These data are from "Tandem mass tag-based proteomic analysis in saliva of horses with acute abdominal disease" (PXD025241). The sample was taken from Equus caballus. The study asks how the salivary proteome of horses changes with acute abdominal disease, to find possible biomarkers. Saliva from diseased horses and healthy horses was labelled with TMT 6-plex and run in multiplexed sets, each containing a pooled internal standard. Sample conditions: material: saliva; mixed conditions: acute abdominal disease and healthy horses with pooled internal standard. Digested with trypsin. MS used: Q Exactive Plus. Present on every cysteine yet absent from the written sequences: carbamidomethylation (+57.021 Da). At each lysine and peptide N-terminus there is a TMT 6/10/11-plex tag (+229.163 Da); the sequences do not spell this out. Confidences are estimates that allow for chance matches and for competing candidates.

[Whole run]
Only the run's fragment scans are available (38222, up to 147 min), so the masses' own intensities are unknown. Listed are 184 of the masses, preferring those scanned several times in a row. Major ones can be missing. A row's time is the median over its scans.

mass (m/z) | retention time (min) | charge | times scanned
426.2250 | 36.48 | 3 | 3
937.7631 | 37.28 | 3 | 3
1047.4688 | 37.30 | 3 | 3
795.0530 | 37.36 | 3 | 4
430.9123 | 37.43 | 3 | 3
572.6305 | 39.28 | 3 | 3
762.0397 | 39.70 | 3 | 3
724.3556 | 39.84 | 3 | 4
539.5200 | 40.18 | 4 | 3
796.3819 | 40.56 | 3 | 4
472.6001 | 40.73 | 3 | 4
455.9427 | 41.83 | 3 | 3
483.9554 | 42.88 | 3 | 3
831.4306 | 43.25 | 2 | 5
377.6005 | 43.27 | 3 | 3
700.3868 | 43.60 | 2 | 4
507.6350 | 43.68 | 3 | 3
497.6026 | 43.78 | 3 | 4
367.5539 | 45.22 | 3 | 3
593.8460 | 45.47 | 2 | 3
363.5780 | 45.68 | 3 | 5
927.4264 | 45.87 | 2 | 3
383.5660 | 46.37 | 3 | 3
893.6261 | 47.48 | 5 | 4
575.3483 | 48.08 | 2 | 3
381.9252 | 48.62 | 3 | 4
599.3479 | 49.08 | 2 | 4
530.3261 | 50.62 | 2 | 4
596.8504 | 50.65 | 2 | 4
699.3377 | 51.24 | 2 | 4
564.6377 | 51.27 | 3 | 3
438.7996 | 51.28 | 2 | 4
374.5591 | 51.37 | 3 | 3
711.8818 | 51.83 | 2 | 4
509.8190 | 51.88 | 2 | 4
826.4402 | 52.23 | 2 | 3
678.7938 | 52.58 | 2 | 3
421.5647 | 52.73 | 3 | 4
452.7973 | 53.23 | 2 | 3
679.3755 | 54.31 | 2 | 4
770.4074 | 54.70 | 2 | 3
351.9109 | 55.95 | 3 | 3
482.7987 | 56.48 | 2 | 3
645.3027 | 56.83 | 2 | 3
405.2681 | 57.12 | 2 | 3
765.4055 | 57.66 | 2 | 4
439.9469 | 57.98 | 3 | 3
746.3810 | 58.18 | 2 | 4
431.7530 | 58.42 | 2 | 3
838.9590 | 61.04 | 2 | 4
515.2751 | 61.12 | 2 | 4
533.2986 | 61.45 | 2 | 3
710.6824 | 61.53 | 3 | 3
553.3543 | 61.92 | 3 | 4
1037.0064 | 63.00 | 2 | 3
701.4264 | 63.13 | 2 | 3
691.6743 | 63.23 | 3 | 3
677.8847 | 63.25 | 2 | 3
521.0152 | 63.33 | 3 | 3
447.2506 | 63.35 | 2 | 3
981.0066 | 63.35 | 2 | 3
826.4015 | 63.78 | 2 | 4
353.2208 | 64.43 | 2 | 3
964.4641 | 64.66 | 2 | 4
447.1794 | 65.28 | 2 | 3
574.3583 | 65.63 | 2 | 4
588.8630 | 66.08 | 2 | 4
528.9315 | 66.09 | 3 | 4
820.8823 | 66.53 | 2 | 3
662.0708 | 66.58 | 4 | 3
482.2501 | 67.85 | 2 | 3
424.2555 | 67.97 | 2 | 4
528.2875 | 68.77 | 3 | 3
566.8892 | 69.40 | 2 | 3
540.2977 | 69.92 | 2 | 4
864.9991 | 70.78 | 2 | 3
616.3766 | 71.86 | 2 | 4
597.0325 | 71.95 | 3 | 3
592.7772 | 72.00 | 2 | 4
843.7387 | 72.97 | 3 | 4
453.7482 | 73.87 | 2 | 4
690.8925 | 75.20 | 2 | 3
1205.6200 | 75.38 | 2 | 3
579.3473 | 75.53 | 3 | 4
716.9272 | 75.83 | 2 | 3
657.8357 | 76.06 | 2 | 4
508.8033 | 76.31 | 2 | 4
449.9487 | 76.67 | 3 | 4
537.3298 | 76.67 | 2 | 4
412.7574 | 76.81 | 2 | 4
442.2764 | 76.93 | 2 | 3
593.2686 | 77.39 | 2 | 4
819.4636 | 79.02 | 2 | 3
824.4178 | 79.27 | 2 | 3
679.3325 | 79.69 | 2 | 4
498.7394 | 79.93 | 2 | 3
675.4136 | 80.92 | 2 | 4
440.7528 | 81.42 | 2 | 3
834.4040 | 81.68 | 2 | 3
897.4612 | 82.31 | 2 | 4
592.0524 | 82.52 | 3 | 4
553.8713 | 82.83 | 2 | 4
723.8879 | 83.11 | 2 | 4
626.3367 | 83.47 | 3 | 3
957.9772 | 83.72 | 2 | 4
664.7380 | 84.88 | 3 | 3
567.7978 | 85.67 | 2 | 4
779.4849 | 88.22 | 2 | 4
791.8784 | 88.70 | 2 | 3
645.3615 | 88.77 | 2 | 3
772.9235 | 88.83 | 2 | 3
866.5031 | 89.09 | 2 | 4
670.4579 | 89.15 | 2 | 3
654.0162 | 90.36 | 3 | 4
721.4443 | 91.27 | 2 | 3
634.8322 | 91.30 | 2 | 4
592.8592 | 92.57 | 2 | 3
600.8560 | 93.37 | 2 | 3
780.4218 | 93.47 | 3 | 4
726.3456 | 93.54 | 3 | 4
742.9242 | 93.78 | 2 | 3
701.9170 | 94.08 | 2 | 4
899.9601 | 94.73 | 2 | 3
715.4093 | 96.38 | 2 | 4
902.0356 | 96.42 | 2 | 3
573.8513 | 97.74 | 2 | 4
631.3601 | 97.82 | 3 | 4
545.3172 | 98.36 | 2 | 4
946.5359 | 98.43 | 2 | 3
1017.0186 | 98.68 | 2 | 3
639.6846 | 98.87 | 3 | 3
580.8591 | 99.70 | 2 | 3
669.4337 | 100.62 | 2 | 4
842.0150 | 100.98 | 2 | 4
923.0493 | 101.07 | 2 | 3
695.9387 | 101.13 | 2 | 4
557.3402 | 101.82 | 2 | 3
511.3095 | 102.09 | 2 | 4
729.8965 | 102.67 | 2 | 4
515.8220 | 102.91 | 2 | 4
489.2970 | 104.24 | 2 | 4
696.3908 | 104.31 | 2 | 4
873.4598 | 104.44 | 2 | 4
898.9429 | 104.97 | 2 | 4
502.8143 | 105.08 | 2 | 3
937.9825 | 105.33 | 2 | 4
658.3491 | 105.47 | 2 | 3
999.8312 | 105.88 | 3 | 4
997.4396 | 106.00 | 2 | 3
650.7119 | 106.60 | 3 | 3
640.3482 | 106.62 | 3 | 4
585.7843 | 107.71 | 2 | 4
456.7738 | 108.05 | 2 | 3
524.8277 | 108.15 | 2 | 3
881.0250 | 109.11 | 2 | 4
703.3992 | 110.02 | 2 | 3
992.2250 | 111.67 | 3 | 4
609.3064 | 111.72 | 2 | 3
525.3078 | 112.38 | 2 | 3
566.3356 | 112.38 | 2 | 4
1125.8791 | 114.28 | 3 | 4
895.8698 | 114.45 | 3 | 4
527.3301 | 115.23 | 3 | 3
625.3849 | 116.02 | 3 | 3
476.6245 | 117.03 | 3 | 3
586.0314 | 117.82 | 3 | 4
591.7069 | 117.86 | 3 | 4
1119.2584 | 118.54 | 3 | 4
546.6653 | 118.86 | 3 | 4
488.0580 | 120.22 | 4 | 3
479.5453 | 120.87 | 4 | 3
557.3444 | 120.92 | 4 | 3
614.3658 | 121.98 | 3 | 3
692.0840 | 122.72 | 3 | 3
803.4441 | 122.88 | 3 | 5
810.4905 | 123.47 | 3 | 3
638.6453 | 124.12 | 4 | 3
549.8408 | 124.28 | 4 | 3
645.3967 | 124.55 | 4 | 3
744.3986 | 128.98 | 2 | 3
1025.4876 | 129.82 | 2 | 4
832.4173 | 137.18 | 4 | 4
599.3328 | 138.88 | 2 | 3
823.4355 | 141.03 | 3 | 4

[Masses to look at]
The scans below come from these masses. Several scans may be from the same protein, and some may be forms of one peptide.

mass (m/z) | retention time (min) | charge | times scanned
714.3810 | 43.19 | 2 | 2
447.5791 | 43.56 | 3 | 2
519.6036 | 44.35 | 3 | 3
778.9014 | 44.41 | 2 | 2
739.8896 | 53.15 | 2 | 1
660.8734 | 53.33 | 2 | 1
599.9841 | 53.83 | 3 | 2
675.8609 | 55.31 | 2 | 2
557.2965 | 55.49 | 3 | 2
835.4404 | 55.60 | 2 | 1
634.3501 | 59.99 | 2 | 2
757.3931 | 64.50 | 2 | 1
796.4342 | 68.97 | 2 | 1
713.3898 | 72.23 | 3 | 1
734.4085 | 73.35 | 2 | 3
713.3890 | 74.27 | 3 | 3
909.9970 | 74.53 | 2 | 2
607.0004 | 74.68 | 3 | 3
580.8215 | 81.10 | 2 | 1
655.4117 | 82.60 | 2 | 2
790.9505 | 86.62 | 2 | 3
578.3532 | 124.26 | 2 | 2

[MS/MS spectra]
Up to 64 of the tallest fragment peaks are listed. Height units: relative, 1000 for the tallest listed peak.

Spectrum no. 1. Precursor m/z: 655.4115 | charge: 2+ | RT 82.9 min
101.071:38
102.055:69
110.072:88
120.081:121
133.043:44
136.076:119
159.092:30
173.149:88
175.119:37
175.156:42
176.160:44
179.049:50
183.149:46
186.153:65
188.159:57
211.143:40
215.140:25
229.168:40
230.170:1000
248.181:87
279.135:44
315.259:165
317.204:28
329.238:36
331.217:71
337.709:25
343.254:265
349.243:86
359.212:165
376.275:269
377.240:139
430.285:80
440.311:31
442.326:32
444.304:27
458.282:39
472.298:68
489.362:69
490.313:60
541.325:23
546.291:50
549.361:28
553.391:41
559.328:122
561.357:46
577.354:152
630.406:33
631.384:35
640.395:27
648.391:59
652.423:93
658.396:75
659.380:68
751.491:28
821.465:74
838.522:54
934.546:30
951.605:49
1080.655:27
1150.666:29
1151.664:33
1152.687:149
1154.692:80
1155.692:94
Marked peaks: 102.055 (Imm-E), 136.076 (Imm-Y), 230.170 (intact tag), 331.217 (a1), 359.212 (b1), 376.275 (y1), 444.304 (a2), 472.298 (b2), 489.362 (y2), 559.328 (b3), 630.406 (a4), 652.423 (y3), 658.396 (b4), 751.491 (y4), 821.465 (b5), 838.522 (y5), 934.546 (b6), 951.605 (y6)
Possible peptides: {"ELSVYLK": "secure"}
Protein: Lipid-binding serum glycoprotein N-terminal domain-containing protein (LOC111769984, A0A9L0SGN5)

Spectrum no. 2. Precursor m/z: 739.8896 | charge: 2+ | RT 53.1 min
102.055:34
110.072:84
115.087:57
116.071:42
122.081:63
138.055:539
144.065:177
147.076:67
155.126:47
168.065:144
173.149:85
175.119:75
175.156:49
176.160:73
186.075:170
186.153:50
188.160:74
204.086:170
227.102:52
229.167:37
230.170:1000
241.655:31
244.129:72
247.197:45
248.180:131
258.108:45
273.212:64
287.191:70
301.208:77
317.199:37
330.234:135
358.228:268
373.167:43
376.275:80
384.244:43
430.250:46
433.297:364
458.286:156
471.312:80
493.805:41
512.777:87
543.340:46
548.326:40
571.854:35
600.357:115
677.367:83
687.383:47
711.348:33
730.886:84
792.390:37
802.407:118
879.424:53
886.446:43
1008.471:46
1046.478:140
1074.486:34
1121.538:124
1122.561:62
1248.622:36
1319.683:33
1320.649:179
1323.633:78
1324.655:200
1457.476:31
Marked peaks: 102.055 (Imm-E), 230.170 (intact tag), 330.234 (a1), 358.228 (b1), 376.275 (y1), 433.297 (y2), 471.312 (b2), 548.326 (y3), 600.357 (b3), 677.367 (y4), 687.383 (b4), 730.886 (precursor-18^2+), 792.390 (y5), 802.407 (b5), 879.424 (y6), 1008.471 (y7), 1046.478 (b7), 1121.538 (y8)
Possible peptides: {"QLESDEDGK": "secure"}
Protein: Lipid-binding serum glycoprotein N-terminal domain-containing protein (LOC111769984, A0A9L0SGN5)

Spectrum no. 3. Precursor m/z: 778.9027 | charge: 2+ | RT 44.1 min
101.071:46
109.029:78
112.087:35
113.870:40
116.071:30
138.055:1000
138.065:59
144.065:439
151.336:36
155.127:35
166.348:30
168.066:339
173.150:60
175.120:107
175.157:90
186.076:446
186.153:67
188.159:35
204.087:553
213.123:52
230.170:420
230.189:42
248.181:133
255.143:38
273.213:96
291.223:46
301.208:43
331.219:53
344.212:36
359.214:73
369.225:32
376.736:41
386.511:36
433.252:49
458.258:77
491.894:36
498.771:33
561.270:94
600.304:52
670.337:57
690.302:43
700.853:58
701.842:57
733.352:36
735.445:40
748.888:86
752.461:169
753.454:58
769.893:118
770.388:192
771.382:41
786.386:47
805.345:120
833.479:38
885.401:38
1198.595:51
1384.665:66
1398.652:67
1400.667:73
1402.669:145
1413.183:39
Marked peaks: 112.087 (Imm-R-17), 175.120 (y1), 230.170 (intact tag), 331.219 (a1), 359.214 (b1), 376.736 (y4^2+), 498.771 (y6^2+), 561.270 (b3), 752.461 (y4), 769.893 (precursor-18^2+), 770.388 (precursor-17^2+), 805.345 (b5), 1198.595 (y8)
Possible peptides: {"ESDEDGKYR": "uncertain"}
Protein: Lipid-binding serum glycoprotein N-terminal domain-containing protein (LOC111769984, A0A9L0SGN5), if the peptide is right

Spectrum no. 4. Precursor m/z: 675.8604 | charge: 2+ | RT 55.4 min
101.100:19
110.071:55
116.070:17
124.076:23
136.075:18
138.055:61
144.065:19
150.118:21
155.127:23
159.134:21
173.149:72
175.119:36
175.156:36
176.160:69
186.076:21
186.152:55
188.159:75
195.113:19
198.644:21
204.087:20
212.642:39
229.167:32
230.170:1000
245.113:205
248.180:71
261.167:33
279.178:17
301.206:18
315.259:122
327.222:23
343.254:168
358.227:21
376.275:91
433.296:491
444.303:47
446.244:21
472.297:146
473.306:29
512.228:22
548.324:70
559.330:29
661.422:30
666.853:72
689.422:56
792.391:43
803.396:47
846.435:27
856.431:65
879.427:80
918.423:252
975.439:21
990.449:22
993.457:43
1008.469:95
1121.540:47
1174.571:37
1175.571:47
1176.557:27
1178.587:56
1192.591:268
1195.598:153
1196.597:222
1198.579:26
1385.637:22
Compared with scan 2, this peptide measures about 128.06 Da lighter. The peaks in common include scan 2's y1, y2, y3, y5, y6 and y7. Shifted by that mass: scan 2's b2 to 343.254 (b1 here), b3 to 472.297 (b2 here), b4 to 559.330 (b3 here), b7 to 918.423 (b6 here).
Marked peaks: 230.170 (intact tag), 315.259 (a1), 343.254 (b1), 376.275 (y1), 433.296 (y2), 444.303 (a2), 472.297 (b2), 548.324 (y3), 559.330 (b3), 666.853 (precursor-18^2+), 792.391 (y5), 803.396 (b5), 879.427 (y6), 918.423 (b6), 975.439 (b7), 990.449 (y7-18), 1008.469 (y7)
Possible peptides: {"LESDEDGK": "secure"}
Protein: Lipid-binding serum glycoprotein N-terminal domain-containing protein (LOC111769984, A0A9L0SGN5)

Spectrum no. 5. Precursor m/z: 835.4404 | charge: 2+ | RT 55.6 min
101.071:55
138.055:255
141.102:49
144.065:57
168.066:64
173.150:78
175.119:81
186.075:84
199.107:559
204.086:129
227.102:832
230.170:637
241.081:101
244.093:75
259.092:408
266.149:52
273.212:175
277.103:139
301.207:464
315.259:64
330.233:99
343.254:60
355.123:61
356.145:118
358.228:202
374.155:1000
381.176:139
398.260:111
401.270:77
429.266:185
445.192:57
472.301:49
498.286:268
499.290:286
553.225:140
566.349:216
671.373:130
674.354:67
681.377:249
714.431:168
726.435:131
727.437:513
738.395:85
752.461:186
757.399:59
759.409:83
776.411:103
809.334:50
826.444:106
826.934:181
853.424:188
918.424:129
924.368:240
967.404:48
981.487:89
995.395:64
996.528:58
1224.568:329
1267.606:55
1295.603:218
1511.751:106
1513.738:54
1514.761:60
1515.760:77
Compared with scan 4, this peptide measures about 319.16 Da heavier. The peaks in common include scan 4's b1, b2 and b6. Shifted by that mass: that scan's y2 to 752.461 (y4 here).
Marked peaks: 175.119 (y1), 230.170 (intact tag), 315.259 (a1), 343.254 (b1), 472.301 (b2), 674.354 (b4), 752.461 (y4), 826.444 (precursor-18^2+), 826.934 (precursor-17^2+), 918.424 (b6), 996.528 (y6)
Possible peptides: {"LESDEDGKYR": "uncertain"}
Protein: Lipid-binding serum glycoprotein N-terminal domain-containing protein (LOC111769984, A0A9L0SGN5), if the peptide is right

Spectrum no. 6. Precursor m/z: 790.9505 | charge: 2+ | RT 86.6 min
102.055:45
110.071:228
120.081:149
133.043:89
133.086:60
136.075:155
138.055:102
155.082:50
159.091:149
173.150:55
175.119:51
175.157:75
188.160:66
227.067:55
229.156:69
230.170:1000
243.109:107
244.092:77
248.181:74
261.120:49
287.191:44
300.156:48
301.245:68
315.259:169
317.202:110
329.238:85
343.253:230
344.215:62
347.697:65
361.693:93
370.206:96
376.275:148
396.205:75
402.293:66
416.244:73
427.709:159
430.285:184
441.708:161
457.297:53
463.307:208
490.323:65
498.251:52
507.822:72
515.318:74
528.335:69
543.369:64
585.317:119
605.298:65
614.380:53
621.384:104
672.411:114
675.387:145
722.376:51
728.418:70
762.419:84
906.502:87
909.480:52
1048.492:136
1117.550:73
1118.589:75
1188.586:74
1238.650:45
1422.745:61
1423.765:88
Marked peaks: 102.055 (Imm-E), 120.081 (Imm-F), 230.170 (intact tag), 315.259 (a1), 343.253 (b1), 376.275 (y1), 402.293 (a2), 430.285 (b2), 463.307 (y2), 543.369 (b3), 672.411 (b4), 675.387 (y4), 762.419 (y5), 906.502 (b6), 909.480 (y6), 1118.589 (b8), 1238.650 (y9)
Possible peptides: {"LSLEFSPDSK": "secure"}
Protein: Lipid-binding serum glycoprotein N-terminal domain-containing protein (LOC111769984, A0A9L0SGN5)

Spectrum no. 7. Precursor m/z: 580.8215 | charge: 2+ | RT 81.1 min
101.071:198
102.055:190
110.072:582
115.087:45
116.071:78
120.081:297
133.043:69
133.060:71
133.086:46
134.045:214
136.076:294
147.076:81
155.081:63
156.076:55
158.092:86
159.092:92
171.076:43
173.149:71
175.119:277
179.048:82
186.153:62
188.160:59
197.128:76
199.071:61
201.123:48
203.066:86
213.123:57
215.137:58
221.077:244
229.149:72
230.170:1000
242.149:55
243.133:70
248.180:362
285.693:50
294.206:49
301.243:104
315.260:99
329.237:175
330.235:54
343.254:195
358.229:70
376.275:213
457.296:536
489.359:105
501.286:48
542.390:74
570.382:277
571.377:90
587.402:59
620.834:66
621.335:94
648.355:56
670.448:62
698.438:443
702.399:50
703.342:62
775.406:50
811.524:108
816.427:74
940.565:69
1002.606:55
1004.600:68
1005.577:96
Marked peaks: 101.071 (Imm-Q), 102.055 (Imm-E), 134.045 (y1), 203.066 (y2-18), 221.077 (y2), 230.170 (intact tag), 301.243 (a1), 329.237 (b1), 457.296 (b2), 542.390 (a3), 570.382 (b3), 670.448 (a4), 698.438 (b4), 811.524 (b5), 940.565 (b6)
Possible peptides: {"VQLQLESD": "secure"}
Protein: Lipid-binding serum glycoprotein N-terminal domain-containing protein (LOC111769984, A0A9L0SGN5)

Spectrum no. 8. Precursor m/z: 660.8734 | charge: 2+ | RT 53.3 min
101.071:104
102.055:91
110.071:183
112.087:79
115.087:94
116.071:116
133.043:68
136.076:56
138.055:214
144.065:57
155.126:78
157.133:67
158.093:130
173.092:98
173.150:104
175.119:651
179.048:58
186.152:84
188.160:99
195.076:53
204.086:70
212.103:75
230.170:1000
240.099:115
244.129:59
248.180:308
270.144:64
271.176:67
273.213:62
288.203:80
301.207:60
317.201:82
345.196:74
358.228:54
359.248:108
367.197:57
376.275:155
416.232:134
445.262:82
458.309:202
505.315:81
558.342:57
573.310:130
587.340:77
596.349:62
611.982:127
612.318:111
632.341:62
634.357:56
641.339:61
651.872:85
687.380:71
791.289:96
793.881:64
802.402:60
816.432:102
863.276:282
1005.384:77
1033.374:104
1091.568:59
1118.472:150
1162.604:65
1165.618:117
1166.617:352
Marked peaks: 101.071 (Imm-Q), 102.055 (Imm-E), 230.170 (intact tag), 317.201 (b1), 445.262 (b2), 505.315 (y2), 558.342 (b3), 587.340 (b6^2+), 634.357 (y3), 651.872 (precursor-18^2+), 687.380 (b4), 816.432 (b5)
Possible peptides: {"SQLEEKE": "favoured", "QLSEEEK": "outside chance"}
The evidence is split between these peptides.
Protein: Cystatin domain-containing protein (A0A9L0TL07), if the peptide is right

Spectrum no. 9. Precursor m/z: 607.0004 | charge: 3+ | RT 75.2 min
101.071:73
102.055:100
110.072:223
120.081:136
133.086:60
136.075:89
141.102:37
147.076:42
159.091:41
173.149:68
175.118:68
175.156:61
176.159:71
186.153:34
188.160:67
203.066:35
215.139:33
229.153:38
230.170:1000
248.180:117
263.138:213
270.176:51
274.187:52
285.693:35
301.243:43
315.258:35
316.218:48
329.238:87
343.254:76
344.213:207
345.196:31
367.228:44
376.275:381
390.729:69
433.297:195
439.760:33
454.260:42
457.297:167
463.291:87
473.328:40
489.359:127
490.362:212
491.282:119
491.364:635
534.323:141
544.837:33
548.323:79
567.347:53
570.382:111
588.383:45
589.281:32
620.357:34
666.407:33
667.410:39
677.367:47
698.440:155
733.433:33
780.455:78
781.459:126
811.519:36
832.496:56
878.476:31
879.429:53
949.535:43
Relative to scan 2, the neutral mass is about 340.21 Da heavier. Shared peaks include that scan's y1, y2, y3, y4 and y6. Shifted by that mass: scan 2's b1 to 698.440 (b4 here), b2 to 811.519 (b5 here).
Marked peaks: 101.071 (Imm-Q), 102.055 (Imm-E), 230.170 (intact tag), 301.243 (a1), 329.238 (b1), 376.275 (y1), 433.297 (y2), 457.297 (b2), 548.323 (y3), 570.382 (b3), 677.367 (y4), 698.440 (b4), 811.519 (b5), 879.429 (y6)
Possible peptides: {"VQLQLESDEDGK": "secure"}
Protein: Lipid-binding serum glycoprotein N-terminal domain-containing protein (LOC111769984, A0A9L0SGN5)

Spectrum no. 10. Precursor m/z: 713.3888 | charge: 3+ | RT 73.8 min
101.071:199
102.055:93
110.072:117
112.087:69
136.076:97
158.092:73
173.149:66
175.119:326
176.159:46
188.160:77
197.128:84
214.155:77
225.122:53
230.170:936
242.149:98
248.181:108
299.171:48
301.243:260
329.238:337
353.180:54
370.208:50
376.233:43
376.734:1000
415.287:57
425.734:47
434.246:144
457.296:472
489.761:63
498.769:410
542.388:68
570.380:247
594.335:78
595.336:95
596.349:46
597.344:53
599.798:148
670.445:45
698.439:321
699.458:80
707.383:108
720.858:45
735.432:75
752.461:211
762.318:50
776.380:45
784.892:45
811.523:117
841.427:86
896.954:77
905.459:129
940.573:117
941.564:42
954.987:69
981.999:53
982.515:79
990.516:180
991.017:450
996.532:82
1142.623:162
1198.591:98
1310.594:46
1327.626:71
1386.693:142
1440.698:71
Compared with scan 9, this peptide measures about 319.17 Da heavier. Recurring here: scan 9's b1, b2, b3, b4 and b5. Moved by the same mass: that scan's y2 to 752.461 (y4 here), y4 to 996.532 (y6 here), y6 to 1198.591 (y8 here).
Marked peaks: 101.071 (Imm-Q), 102.055 (Imm-E), 112.087 (Imm-R-17), 136.076 (Imm-Y), 158.092 (y1-17), 175.119 (y1), 214.155 (internal QL-28), 230.170 (intact tag), 242.149 (internal QL), 301.243 (a1), 329.238 (b1), 370.208 (internal QLQ), 376.734 (y4^2+), 415.287 (internal GK), 425.734 (y5-17^2+), 434.246 (y5^2+), 457.296 (b2), 489.761 (y6-18^2+), 498.769 (y6^2+), 542.388 (a3), 570.380 (b3), 599.798 (y8^2+), 670.445 (a4), 698.439 (b4), 707.383 (precursor-18^3+), 720.858 (y10^2+), 735.432 (y4-17), 752.461 (y4), 776.380 (y11-17^2+), 784.892 (y11^2+), 811.523 (b5), 841.427 (y12^2+), 896.954 (y13-17^2+), 905.459 (y13^2+), 940.573 (b6), 982.515 (b13^2+), 996.532 (y6), 1142.623 (b8), 1198.591 (y8), 1310.594 (y9-17), 1327.626 (y9), 1386.693 (b10)
Possible peptides: {"VQLQLESDEDGKYR": "secure"}
Protein: Lipid-binding serum glycoprotein N-terminal domain-containing protein (LOC111769984, A0A9L0SGN5)

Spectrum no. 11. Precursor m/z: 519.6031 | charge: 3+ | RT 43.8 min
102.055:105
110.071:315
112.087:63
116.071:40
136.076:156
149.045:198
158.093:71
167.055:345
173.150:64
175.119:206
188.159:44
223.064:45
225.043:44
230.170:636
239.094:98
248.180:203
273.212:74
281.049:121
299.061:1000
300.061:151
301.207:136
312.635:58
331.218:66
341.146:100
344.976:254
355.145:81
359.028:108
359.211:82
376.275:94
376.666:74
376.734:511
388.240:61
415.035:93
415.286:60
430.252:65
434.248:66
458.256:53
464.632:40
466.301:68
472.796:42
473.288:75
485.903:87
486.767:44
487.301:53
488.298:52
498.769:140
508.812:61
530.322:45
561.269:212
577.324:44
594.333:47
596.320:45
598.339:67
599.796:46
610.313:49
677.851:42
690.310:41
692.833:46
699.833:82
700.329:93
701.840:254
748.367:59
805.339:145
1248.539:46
Relative to scan 10, this peptide measures about 581.36 Da lighter. Recurring here: scan 10's y1, y4^2+, y5^2+, y6^2+ and y8^2+. Moved by the same mass: scan 10's b6 to 359.211 (b1 here), b8 to 561.269 (b3 here), b10 to 805.339 (b5 here).
Marked peaks: 102.055 (Imm-E), 112.087 (Imm-R-17), 136.076 (Imm-Y), 158.093 (y1-17), 175.119 (y1), 230.170 (intact tag), 331.218 (a1), 359.211 (b1), 376.734 (y4^2+), 434.248 (y5^2+), 498.769 (y6^2+), 561.269 (b3), 599.796 (y8^2+), 610.313 (b7^2+), 690.310 (b4), 805.339 (b5)
Possible peptides: {"ESDEDGKYR": "secure"}
Protein: Lipid-binding serum glycoprotein N-terminal domain-containing protein (LOC111769984, A0A9L0SGN5)

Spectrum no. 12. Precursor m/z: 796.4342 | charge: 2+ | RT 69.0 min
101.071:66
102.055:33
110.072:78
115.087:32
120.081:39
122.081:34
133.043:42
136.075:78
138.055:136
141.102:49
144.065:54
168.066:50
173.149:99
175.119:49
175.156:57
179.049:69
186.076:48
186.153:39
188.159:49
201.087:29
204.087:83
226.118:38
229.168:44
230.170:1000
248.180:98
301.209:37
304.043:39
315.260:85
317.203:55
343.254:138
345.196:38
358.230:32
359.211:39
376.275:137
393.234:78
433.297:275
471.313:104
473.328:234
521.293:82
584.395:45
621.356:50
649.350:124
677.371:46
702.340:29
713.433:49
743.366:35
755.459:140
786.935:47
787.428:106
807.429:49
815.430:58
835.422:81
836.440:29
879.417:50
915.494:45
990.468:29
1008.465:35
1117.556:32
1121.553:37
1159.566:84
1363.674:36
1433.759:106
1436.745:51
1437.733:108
Against scan 2, the neutral mass is about 113.09 Da heavier. Shared peaks include scan 2's y1, y2, y4, y6, y7 and y8. Moved by the same mass: scan 2's b1 to 471.313 (b2 here), b2 to 584.395 (b3 here), b3 to 713.433 (b4 here), b5 to 915.494 (b6 here), b7 to 1159.566 (b8 here).
Marked peaks: 101.071 (Imm-Q), 102.055 (Imm-E), 230.170 (intact tag), 315.260 (a1), 343.254 (b1), 376.275 (y1), 433.297 (y2), 471.313 (b2), 584.395 (b3), 677.371 (y4), 713.433 (b4), 787.428 (precursor-18^2+), 879.417 (y6), 915.494 (b6), 990.468 (y7-18), 1008.465 (y7), 1121.553 (y8), 1159.566 (b8)
Possible peptides: {"LQLESDEDGK": "secure"}
Protein: Lipid-binding serum glycoprotein N-terminal domain-containing protein (LOC111769984, A0A9L0SGN5)

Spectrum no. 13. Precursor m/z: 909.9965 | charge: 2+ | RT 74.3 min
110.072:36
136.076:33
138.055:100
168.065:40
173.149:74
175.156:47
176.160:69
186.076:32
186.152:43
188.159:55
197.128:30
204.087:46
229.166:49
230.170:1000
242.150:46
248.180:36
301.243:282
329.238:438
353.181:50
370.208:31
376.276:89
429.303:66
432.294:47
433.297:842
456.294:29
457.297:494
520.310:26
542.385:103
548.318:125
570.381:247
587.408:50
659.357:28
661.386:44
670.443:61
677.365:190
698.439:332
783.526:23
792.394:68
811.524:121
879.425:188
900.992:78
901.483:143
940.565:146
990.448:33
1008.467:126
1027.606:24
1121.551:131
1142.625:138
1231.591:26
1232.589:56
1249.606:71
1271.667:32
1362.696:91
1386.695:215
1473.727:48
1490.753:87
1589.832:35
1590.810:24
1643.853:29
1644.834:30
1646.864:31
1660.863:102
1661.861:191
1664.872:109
Same neutral mass as scan 9, at another charge. The peaks in common include that scan's b3, b4, b5, y1, y2, y3, y4 and y6.
Marked peaks: 230.170 (intact tag), 242.150 (internal QL), 301.243 (a1), 329.238 (b1), 370.208 (internal QLQ), 376.276 (y1), 429.303 (a2), 433.297 (y2), 457.297 (b2), 542.385 (a3), 548.318 (y3), 570.381 (b3), 659.357 (y4-18), 670.443 (a4), 677.365 (y4), 698.439 (b4), 783.526 (a5), 792.394 (y5), 811.524 (b5), 879.425 (y6), 900.992 (precursor-18^2+), 901.483 (precursor-17^2+), 940.565 (b6), 990.448 (y7-18), 1008.467 (y7), 1027.606 (b7), 1121.551 (y8), 1142.625 (b8), 1231.591 (y9-18), 1232.589 (y9-17), 1249.606 (y9), 1271.667 (b9), 1362.696 (y10), 1386.695 (b10), 1473.727 (y11-17), 1490.753 (y11)
Possible peptides: {"VQLQLESDEDGK": "secure"}
Protein: Lipid-binding serum glycoprotein N-terminal domain-containing protein (LOC111769984, A0A9L0SGN5)

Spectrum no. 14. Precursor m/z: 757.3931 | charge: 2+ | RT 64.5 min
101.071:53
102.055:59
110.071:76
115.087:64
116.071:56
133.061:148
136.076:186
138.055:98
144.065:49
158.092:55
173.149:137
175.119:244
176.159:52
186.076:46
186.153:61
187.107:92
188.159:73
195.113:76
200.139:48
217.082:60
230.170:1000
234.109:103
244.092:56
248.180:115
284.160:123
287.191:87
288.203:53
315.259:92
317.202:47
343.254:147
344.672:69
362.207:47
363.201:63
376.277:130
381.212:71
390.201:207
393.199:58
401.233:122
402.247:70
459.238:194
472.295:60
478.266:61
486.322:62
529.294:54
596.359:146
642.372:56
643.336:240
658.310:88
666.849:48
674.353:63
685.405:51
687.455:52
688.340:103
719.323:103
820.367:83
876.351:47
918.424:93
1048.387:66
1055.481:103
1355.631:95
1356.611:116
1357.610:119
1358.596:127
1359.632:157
Against scan 4, the neutral mass is about 163.07 Da heavier. Shared peaks include that scan's b1, b2 and b6. Shifted by that mass: that scan's y2 to 596.359 (y3 here).
Marked peaks: 102.055 (Imm-E), 136.076 (Imm-Y), 230.170 (intact tag), 315.259 (a1), 343.254 (b1), 472.295 (b2), 596.359 (y3), 666.849 (b8^2+), 674.353 (b4), 918.424 (b6)
Possible peptides: {"LESDEDGKY": "favoured"}
Protein: Lipid-binding serum glycoprotein N-terminal domain-containing protein (LOC111769984, A0A9L0SGN5), if the peptide is right

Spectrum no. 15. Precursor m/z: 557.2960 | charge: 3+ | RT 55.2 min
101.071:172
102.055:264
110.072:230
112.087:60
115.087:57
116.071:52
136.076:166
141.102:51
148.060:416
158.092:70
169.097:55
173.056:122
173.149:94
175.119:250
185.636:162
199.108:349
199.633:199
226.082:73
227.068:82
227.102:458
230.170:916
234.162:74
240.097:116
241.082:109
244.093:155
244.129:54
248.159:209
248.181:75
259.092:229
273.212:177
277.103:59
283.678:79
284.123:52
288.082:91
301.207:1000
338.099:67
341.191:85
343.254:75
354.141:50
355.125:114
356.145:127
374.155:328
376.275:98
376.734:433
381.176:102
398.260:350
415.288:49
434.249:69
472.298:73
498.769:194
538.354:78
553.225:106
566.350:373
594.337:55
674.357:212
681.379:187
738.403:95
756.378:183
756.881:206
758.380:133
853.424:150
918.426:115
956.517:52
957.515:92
Relative to scan 11, the neutral mass is about 113.08 Da heavier. The peaks in common include scan 11's y1, y4^2+, y5^2+ and y6^2+. Moved by the same mass: scan 11's b1 to 472.298 (b2 here), b3 to 674.357 (b4 here), b5 to 918.426 (b6 here).
Marked peaks: 102.055 (Imm-E), 112.087 (Imm-R-17), 136.076 (Imm-Y), 158.092 (y1-17), 175.119 (y1), 230.170 (intact tag), 343.254 (b1), 376.734 (y4^2+), 434.249 (y5^2+), 472.298 (b2), 498.769 (y6^2+), 674.357 (b4), 918.426 (b6)
Possible peptides: {"LESDEDGKYR": "secure"}
Protein: Lipid-binding serum glycoprotein N-terminal domain-containing protein (LOC111769984, A0A9L0SGN5)

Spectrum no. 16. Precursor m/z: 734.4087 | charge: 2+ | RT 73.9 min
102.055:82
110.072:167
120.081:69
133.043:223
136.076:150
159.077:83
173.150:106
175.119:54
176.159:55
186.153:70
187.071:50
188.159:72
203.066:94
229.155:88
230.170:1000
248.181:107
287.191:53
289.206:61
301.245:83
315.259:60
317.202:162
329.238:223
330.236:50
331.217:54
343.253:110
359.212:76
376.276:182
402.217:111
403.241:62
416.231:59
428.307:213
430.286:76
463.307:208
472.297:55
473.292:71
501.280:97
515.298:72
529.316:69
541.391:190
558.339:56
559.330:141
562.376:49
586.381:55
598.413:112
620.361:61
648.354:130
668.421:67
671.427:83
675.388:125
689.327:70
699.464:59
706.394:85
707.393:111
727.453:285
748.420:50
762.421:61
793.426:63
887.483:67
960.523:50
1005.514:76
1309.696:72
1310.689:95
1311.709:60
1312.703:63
Against scan 6, the neutral mass is about 113.08 Da lighter. Recurring here: scan 6's y1, y2, y4 and y5. Shifted by that mass: scan 6's b2 to 317.202 (b1 here), b3 to 430.286 (b2 here), b4 to 559.330 (b3 here), b6 to 793.426 (b5 here), b8 to 1005.514 (b7 here).
Marked peaks: 102.055 (Imm-E), 120.081 (Imm-F), 230.170 (intact tag), 289.206 (a1), 317.202 (b1), 376.276 (y1), 430.286 (b2), 463.307 (y2), 559.330 (b3), 675.388 (y4), 706.394 (b4), 762.421 (y5), 793.426 (b5), 1005.514 (b7)
Possible peptides: {"SLEFSPDSK": "secure"}
Protein: Lipid-binding serum glycoprotein N-terminal domain-containing protein (LOC111769984, A0A9L0SGN5)

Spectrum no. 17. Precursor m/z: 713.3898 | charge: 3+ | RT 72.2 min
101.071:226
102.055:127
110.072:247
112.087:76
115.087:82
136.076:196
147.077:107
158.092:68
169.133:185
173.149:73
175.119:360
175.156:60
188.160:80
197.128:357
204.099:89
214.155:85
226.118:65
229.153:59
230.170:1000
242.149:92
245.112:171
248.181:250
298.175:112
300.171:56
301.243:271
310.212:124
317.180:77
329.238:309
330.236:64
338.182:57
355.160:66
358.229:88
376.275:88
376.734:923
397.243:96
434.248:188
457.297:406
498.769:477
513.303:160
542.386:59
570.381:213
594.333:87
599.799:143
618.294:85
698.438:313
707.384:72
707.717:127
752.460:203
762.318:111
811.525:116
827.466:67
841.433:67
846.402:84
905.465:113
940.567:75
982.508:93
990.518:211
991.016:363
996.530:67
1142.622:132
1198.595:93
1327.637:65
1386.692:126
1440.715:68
The same precursor as scan 10, but 2 min earlier. Shared peaks include scan 10's y5^2+, y6, y6^2+, y8, y8^2+, y9, y12^2+ and y13^2+.
Marked peaks: 101.071 (Imm-Q), 102.055 (Imm-E), 112.087 (Imm-R-17), 136.076 (Imm-Y), 158.092 (y1-17), 175.119 (y1), 214.155 (internal QL-28), 230.170 (intact tag), 242.149 (internal QL), 301.243 (a1), 329.238 (b1), 338.182 (y2), 376.734 (y4^2+), 434.248 (y5^2+), 457.297 (b2), 498.769 (y6^2+), 542.386 (a3), 570.381 (b3), 599.799 (y8^2+), 698.438 (b4), 707.384 (precursor-18^3+), 707.717 (precursor-17^3+), 752.460 (y4), 811.525 (b5), 841.433 (y12^2+), 905.465 (y13^2+), 940.567 (b6), 996.530 (y6), 1142.622 (b8), 1198.595 (y8), 1327.637 (y9), 1386.692 (b10), 1440.715 (y10)
Possible peptides: {"VQLQLESDEDGKYR": "secure"}
Protein: Lipid-binding serum glycoprotein N-terminal domain-containing protein (LOC111769984, A0A9L0SGN5)

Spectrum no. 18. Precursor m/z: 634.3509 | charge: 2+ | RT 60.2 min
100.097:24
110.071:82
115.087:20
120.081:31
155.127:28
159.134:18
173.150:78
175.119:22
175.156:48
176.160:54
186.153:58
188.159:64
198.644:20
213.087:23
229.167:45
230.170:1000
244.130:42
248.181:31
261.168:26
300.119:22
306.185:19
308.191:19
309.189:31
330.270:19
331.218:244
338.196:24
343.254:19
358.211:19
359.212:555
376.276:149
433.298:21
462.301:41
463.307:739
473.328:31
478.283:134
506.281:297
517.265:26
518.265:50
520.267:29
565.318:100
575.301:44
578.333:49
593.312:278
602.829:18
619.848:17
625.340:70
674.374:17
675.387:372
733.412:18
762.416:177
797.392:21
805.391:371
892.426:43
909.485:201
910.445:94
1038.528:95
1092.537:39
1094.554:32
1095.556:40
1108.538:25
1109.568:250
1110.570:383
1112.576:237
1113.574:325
Relative to scan 16, the neutral mass is about 200.12 Da lighter. The peaks in common include that scan's y1, y2, y4 and y5. Moved by the same mass: scan 16's b3 to 359.212 (b1 here), b4 to 506.281 (b2 here), b5 to 593.312 (b3 here), b7 to 805.391 (b5 here).
Marked peaks: 120.081 (Imm-F), 213.087 (internal PD), 230.170 (intact tag), 300.119 (internal SPD), 331.218 (a1), 338.196 (y4^2+), 359.212 (b1), 376.276 (y1), 463.307 (y2), 478.283 (a2), 506.281 (b2), 565.318 (a3), 575.301 (b3-18), 578.333 (y3), 593.312 (b3), 625.340 (precursor-18^2+), 675.387 (y4), 762.416 (y5), 805.391 (b5), 892.426 (b6), 909.485 (y6)
Possible peptides: {"EFSPDSK": "secure"}
Protein: Lipid-binding serum glycoprotein N-terminal domain-containing protein (LOC111769984, A0A9L0SGN5)

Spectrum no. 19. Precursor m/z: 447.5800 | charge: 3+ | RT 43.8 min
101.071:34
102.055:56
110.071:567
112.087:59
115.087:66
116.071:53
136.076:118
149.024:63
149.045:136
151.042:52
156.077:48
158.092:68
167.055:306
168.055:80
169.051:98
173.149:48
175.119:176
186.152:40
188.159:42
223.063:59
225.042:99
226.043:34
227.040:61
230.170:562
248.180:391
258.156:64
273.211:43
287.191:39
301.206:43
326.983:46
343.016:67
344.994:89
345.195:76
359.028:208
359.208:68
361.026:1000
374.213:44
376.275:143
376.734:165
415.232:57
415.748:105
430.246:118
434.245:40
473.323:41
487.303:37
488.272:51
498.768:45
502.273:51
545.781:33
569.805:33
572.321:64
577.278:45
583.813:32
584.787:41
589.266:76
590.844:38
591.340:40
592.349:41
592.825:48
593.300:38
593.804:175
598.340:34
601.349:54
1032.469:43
Relative to scan 11, the neutral mass is about 216.07 Da lighter. The peaks in common include scan 11's y1, y4^2+, y5^2+ and y6^2+. Shifted by that mass, divided by the ion's charge: that scan's b3 to 345.195 (b1 here), b5 to 589.266 (b3 here), b7^2+ to 502.273 (b5^2+ here).
Marked peaks: 102.055 (Imm-E), 112.087 (Imm-R-17), 136.076 (Imm-Y), 158.092 (y1-17), 175.119 (y1), 230.170 (intact tag), 345.195 (b1), 376.734 (y4^2+), 434.245 (y5^2+), 498.768 (y6^2+), 502.273 (b5^2+), 583.813 (b6^2+), 589.266 (b3)
Possible peptides: {"DEDGKYR": "favoured"}
Protein: Lipid-binding serum glycoprotein N-terminal domain-containing protein (LOC111769984, A0A9L0SGN5), if the peptide is right

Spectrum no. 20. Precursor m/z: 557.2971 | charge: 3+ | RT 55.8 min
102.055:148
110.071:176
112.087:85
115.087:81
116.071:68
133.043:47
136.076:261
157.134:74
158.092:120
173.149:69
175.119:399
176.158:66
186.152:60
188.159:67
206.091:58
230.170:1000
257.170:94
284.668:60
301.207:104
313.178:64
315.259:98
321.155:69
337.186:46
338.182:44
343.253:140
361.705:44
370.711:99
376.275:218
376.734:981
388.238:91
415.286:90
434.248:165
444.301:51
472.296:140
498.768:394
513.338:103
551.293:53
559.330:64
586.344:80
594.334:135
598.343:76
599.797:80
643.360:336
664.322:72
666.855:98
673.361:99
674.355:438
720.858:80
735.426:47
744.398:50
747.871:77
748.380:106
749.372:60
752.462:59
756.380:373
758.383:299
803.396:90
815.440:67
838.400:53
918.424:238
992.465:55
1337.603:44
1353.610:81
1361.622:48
Same precursor as scan 15. Recurring here: scan 15's b1, b2, b4, b6, y1, y4^2+, y5^2+ and y6^2+.
Marked peaks: 102.055 (Imm-E), 112.087 (Imm-R-17), 136.076 (Imm-Y), 158.092 (y1-17), 175.119 (y1), 230.170 (intact tag), 315.259 (a1), 321.155 (y2-17), 338.182 (y2), 343.253 (b1), 376.734 (y4^2+), 415.286 (internal GK), 434.248 (y5^2+), 444.301 (a2), 472.296 (b2), 498.768 (y6^2+), 551.293 (precursor-18^3+), 559.330 (b3), 599.797 (y8^2+), 664.322 (y9^2+), 666.855 (b8^2+), 674.355 (b4), 748.380 (b9^2+), 752.462 (y4), 803.396 (b5), 918.424 (b6)
Possible peptides: {"LESDEDGKYR": "secure"}
Protein: Lipid-binding serum glycoprotein N-terminal domain-containing protein (LOC111769984, A0A9L0SGN5)

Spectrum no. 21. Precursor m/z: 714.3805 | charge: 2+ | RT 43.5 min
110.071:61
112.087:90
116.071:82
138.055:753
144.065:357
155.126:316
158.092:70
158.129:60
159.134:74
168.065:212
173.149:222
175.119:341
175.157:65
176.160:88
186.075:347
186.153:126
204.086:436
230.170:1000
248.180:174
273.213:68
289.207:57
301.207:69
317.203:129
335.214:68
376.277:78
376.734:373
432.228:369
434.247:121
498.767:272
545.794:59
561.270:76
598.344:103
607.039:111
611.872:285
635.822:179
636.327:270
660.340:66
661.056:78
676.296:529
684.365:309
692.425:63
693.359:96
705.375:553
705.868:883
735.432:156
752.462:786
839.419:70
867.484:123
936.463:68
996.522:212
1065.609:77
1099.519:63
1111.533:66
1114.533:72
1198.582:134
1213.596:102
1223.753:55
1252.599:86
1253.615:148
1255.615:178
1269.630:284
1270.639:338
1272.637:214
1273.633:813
Compared with scan 11, this peptide measures about 129.04 Da lighter. Recurring here: that scan's y1, y4^2+, y5^2+ and y6^2+. Moved by the same mass, divided by the ion's charge: scan 11's b3 to 432.228 (b2 here), b4 to 561.270 (b3 here), b5 to 676.296 (b4 here), b7^2+ to 545.794 (b6^2+ here).
Marked peaks: 112.087 (Imm-R-17), 158.092 (y1-17), 175.119 (y1), 230.170 (intact tag), 289.207 (a1), 317.203 (b1), 376.734 (y4^2+), 432.228 (b2), 434.247 (y5^2+), 498.767 (y6^2+), 545.794 (b6^2+), 561.270 (b3), 676.296 (b4), 705.375 (precursor-18^2+), 705.868 (precursor-17^2+), 735.432 (y4-17), 752.462 (y4), 867.484 (y5), 996.522 (y6)
Possible peptides: {"SDEDGKYR": "secure"}
Protein: Lipid-binding serum glycoprotein N-terminal domain-containing protein (LOC111769984, A0A9L0SGN5)

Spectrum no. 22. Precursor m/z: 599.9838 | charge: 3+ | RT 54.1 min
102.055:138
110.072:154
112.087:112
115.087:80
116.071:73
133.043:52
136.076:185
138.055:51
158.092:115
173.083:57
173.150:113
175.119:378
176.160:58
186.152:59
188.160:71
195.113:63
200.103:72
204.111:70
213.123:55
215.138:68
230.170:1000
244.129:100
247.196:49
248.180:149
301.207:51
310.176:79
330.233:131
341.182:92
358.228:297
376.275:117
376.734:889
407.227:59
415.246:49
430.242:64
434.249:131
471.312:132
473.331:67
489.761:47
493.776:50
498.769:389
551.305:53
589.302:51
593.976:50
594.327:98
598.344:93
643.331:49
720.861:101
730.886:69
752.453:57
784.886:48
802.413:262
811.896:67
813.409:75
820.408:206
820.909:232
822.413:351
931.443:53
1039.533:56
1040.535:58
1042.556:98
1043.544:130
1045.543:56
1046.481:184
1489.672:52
Against scan 20, this peptide measures about 128.06 Da heavier. Recurring here: that scan's y1, y4^2+, y5^2+ and y6^2+. Moved by the same mass, divided by the ion's charge: scan 20's b1 to 471.312 (b2 here), b4 to 802.413 (b5 here), b6 to 1046.481 (b7 here), b8^2+ to 730.886 (b9^2+ here).
Marked peaks: 102.055 (Imm-E), 112.087 (Imm-R-17), 136.076 (Imm-Y), 158.092 (y1-17), 175.119 (y1), 230.170 (intact tag), 330.233 (a1), 358.228 (b1), 376.734 (y4^2+), 434.249 (y5^2+), 471.312 (b2), 489.761 (y6-18^2+), 498.769 (y6^2+), 593.976 (precursor-18^3+), 720.861 (y10^2+), 730.886 (b9^2+), 802.413 (b5), 1046.481 (b7)
Possible peptides: {"QLESDEDGKYR": "secure"}
Protein: Lipid-binding serum glycoprotein N-terminal domain-containing protein (LOC111769984, A0A9L0SGN5)

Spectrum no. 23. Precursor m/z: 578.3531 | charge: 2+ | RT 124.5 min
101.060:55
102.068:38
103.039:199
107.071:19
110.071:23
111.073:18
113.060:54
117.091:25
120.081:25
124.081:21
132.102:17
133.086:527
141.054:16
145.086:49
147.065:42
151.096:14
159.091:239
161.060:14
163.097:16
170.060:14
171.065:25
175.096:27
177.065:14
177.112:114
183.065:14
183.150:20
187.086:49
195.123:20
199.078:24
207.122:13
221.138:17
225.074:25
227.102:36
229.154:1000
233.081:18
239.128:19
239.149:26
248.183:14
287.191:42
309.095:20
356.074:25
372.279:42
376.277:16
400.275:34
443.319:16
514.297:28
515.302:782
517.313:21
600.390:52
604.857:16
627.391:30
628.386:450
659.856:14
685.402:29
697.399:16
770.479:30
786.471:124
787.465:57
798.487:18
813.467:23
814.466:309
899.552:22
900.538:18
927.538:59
Marked peaks: 132.102 (y1), 159.091 (Imm-W), 229.154 (y2), 287.191 (b1), 372.279 (a2), 400.275 (b2), 515.302 (b3), 600.390 (a4), 628.386 (b4), 786.471 (a5), 814.466 (b5)
Possible peptides: {"GIDIWIPL": "secure"}
Protein: Lipid-binding serum glycoprotein N-terminal domain-containing protein (LOC111769984, A0A9L0SGN5)

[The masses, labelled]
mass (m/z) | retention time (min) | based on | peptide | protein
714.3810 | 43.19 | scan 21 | SDEDGKYR | Lipid-binding serum glycoprotein N-terminal domain-containing protein (A0A9L0SGN5)
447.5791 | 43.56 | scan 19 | DEDGKYR (uncertain) | Lipid-binding serum glycoprotein N-terminal domain-containing protein (A0A9L0SGN5), if the peptide is right
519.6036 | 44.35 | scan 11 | ESDEDGKYR | Lipid-binding serum glycoprotein N-terminal domain-containing protein (A0A9L0SGN5)
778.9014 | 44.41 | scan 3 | ESDEDGKYR (only a guess) | Lipid-binding serum glycoprotein N-terminal domain-containing protein (A0A9L0SGN5), if the peptide is right
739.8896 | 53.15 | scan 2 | QLESDEDGK | Lipid-binding serum glycoprotein N-terminal domain-containing protein (A0A9L0SGN5)
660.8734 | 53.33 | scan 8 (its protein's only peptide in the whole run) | SQLEEKE (uncertain) | Cystatin domain-containing protein (A0A9L0TL07), if the peptide is right (rests on one peptide)
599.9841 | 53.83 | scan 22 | QLESDEDGKYR | Lipid-binding serum glycoprotein N-terminal domain-containing protein (A0A9L0SGN5)
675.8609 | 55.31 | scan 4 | LESDEDGK | Lipid-binding serum glycoprotein N-terminal domain-containing protein (A0A9L0SGN5)
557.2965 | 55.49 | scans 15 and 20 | LESDEDGKYR | Lipid-binding serum glycoprotein N-terminal domain-containing protein (A0A9L0SGN5)
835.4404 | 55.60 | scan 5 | LESDEDGKYR (uncertain) | Lipid-binding serum glycoprotein N-terminal domain-containing protein (A0A9L0SGN5), if the peptide is right
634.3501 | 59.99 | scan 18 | EFSPDSK | Lipid-binding serum glycoprotein N-terminal domain-containing protein (A0A9L0SGN5)
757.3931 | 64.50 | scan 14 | LESDEDGKY (uncertain) | Lipid-binding serum glycoprotein N-terminal domain-containing protein (A0A9L0SGN5), if the peptide is right
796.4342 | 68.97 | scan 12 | LQLESDEDGK | Lipid-binding serum glycoprotein N-terminal domain-containing protein (A0A9L0SGN5)
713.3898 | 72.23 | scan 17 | VQLQLESDEDGKYR | Lipid-binding serum glycoprotein N-terminal domain-containing protein (A0A9L0SGN5)
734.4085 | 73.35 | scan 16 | SLEFSPDSK | Lipid-binding serum glycoprotein N-terminal domain-containing protein (A0A9L0SGN5)
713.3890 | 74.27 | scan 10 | VQLQLESDEDGKYR | Lipid-binding serum glycoprotein N-terminal domain-containing protein (A0A9L0SGN5)
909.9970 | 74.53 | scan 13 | VQLQLESDEDGK | Lipid-binding serum glycoprotein N-terminal domain-containing protein (A0A9L0SGN5)
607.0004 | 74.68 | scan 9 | VQLQLESDEDGK | Lipid-binding serum glycoprotein N-terminal domain-containing protein (A0A9L0SGN5)
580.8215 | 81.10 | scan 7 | VQLQLESD | Lipid-binding serum glycoprotein N-terminal domain-containing protein (A0A9L0SGN5)
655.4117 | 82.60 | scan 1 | ELSVYLK | Lipid-binding serum glycoprotein N-terminal domain-containing protein (A0A9L0SGN5)
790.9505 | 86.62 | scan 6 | LSLEFSPDSK | Lipid-binding serum glycoprotein N-terminal domain-containing protein (A0A9L0SGN5)
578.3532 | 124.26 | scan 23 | GIDIWIPL | Lipid-binding serum glycoprotein N-terminal domain-containing protein (A0A9L0SGN5)

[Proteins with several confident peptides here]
- Scans 1, 2, 4, 6, 7, 9, 10, 11, 12, 13, 15, 16, 17, 18, 20, 21, 22 and 23: 15 peptides of Lipid-binding serum glycoprotein N-terminal domain-containing protein (LOC111769984, A0A9L0SGN5). These scans cover residues 157-181 and 198-211 of its 292 residues. Scans 3, 5, 14 and 19 may belong here too.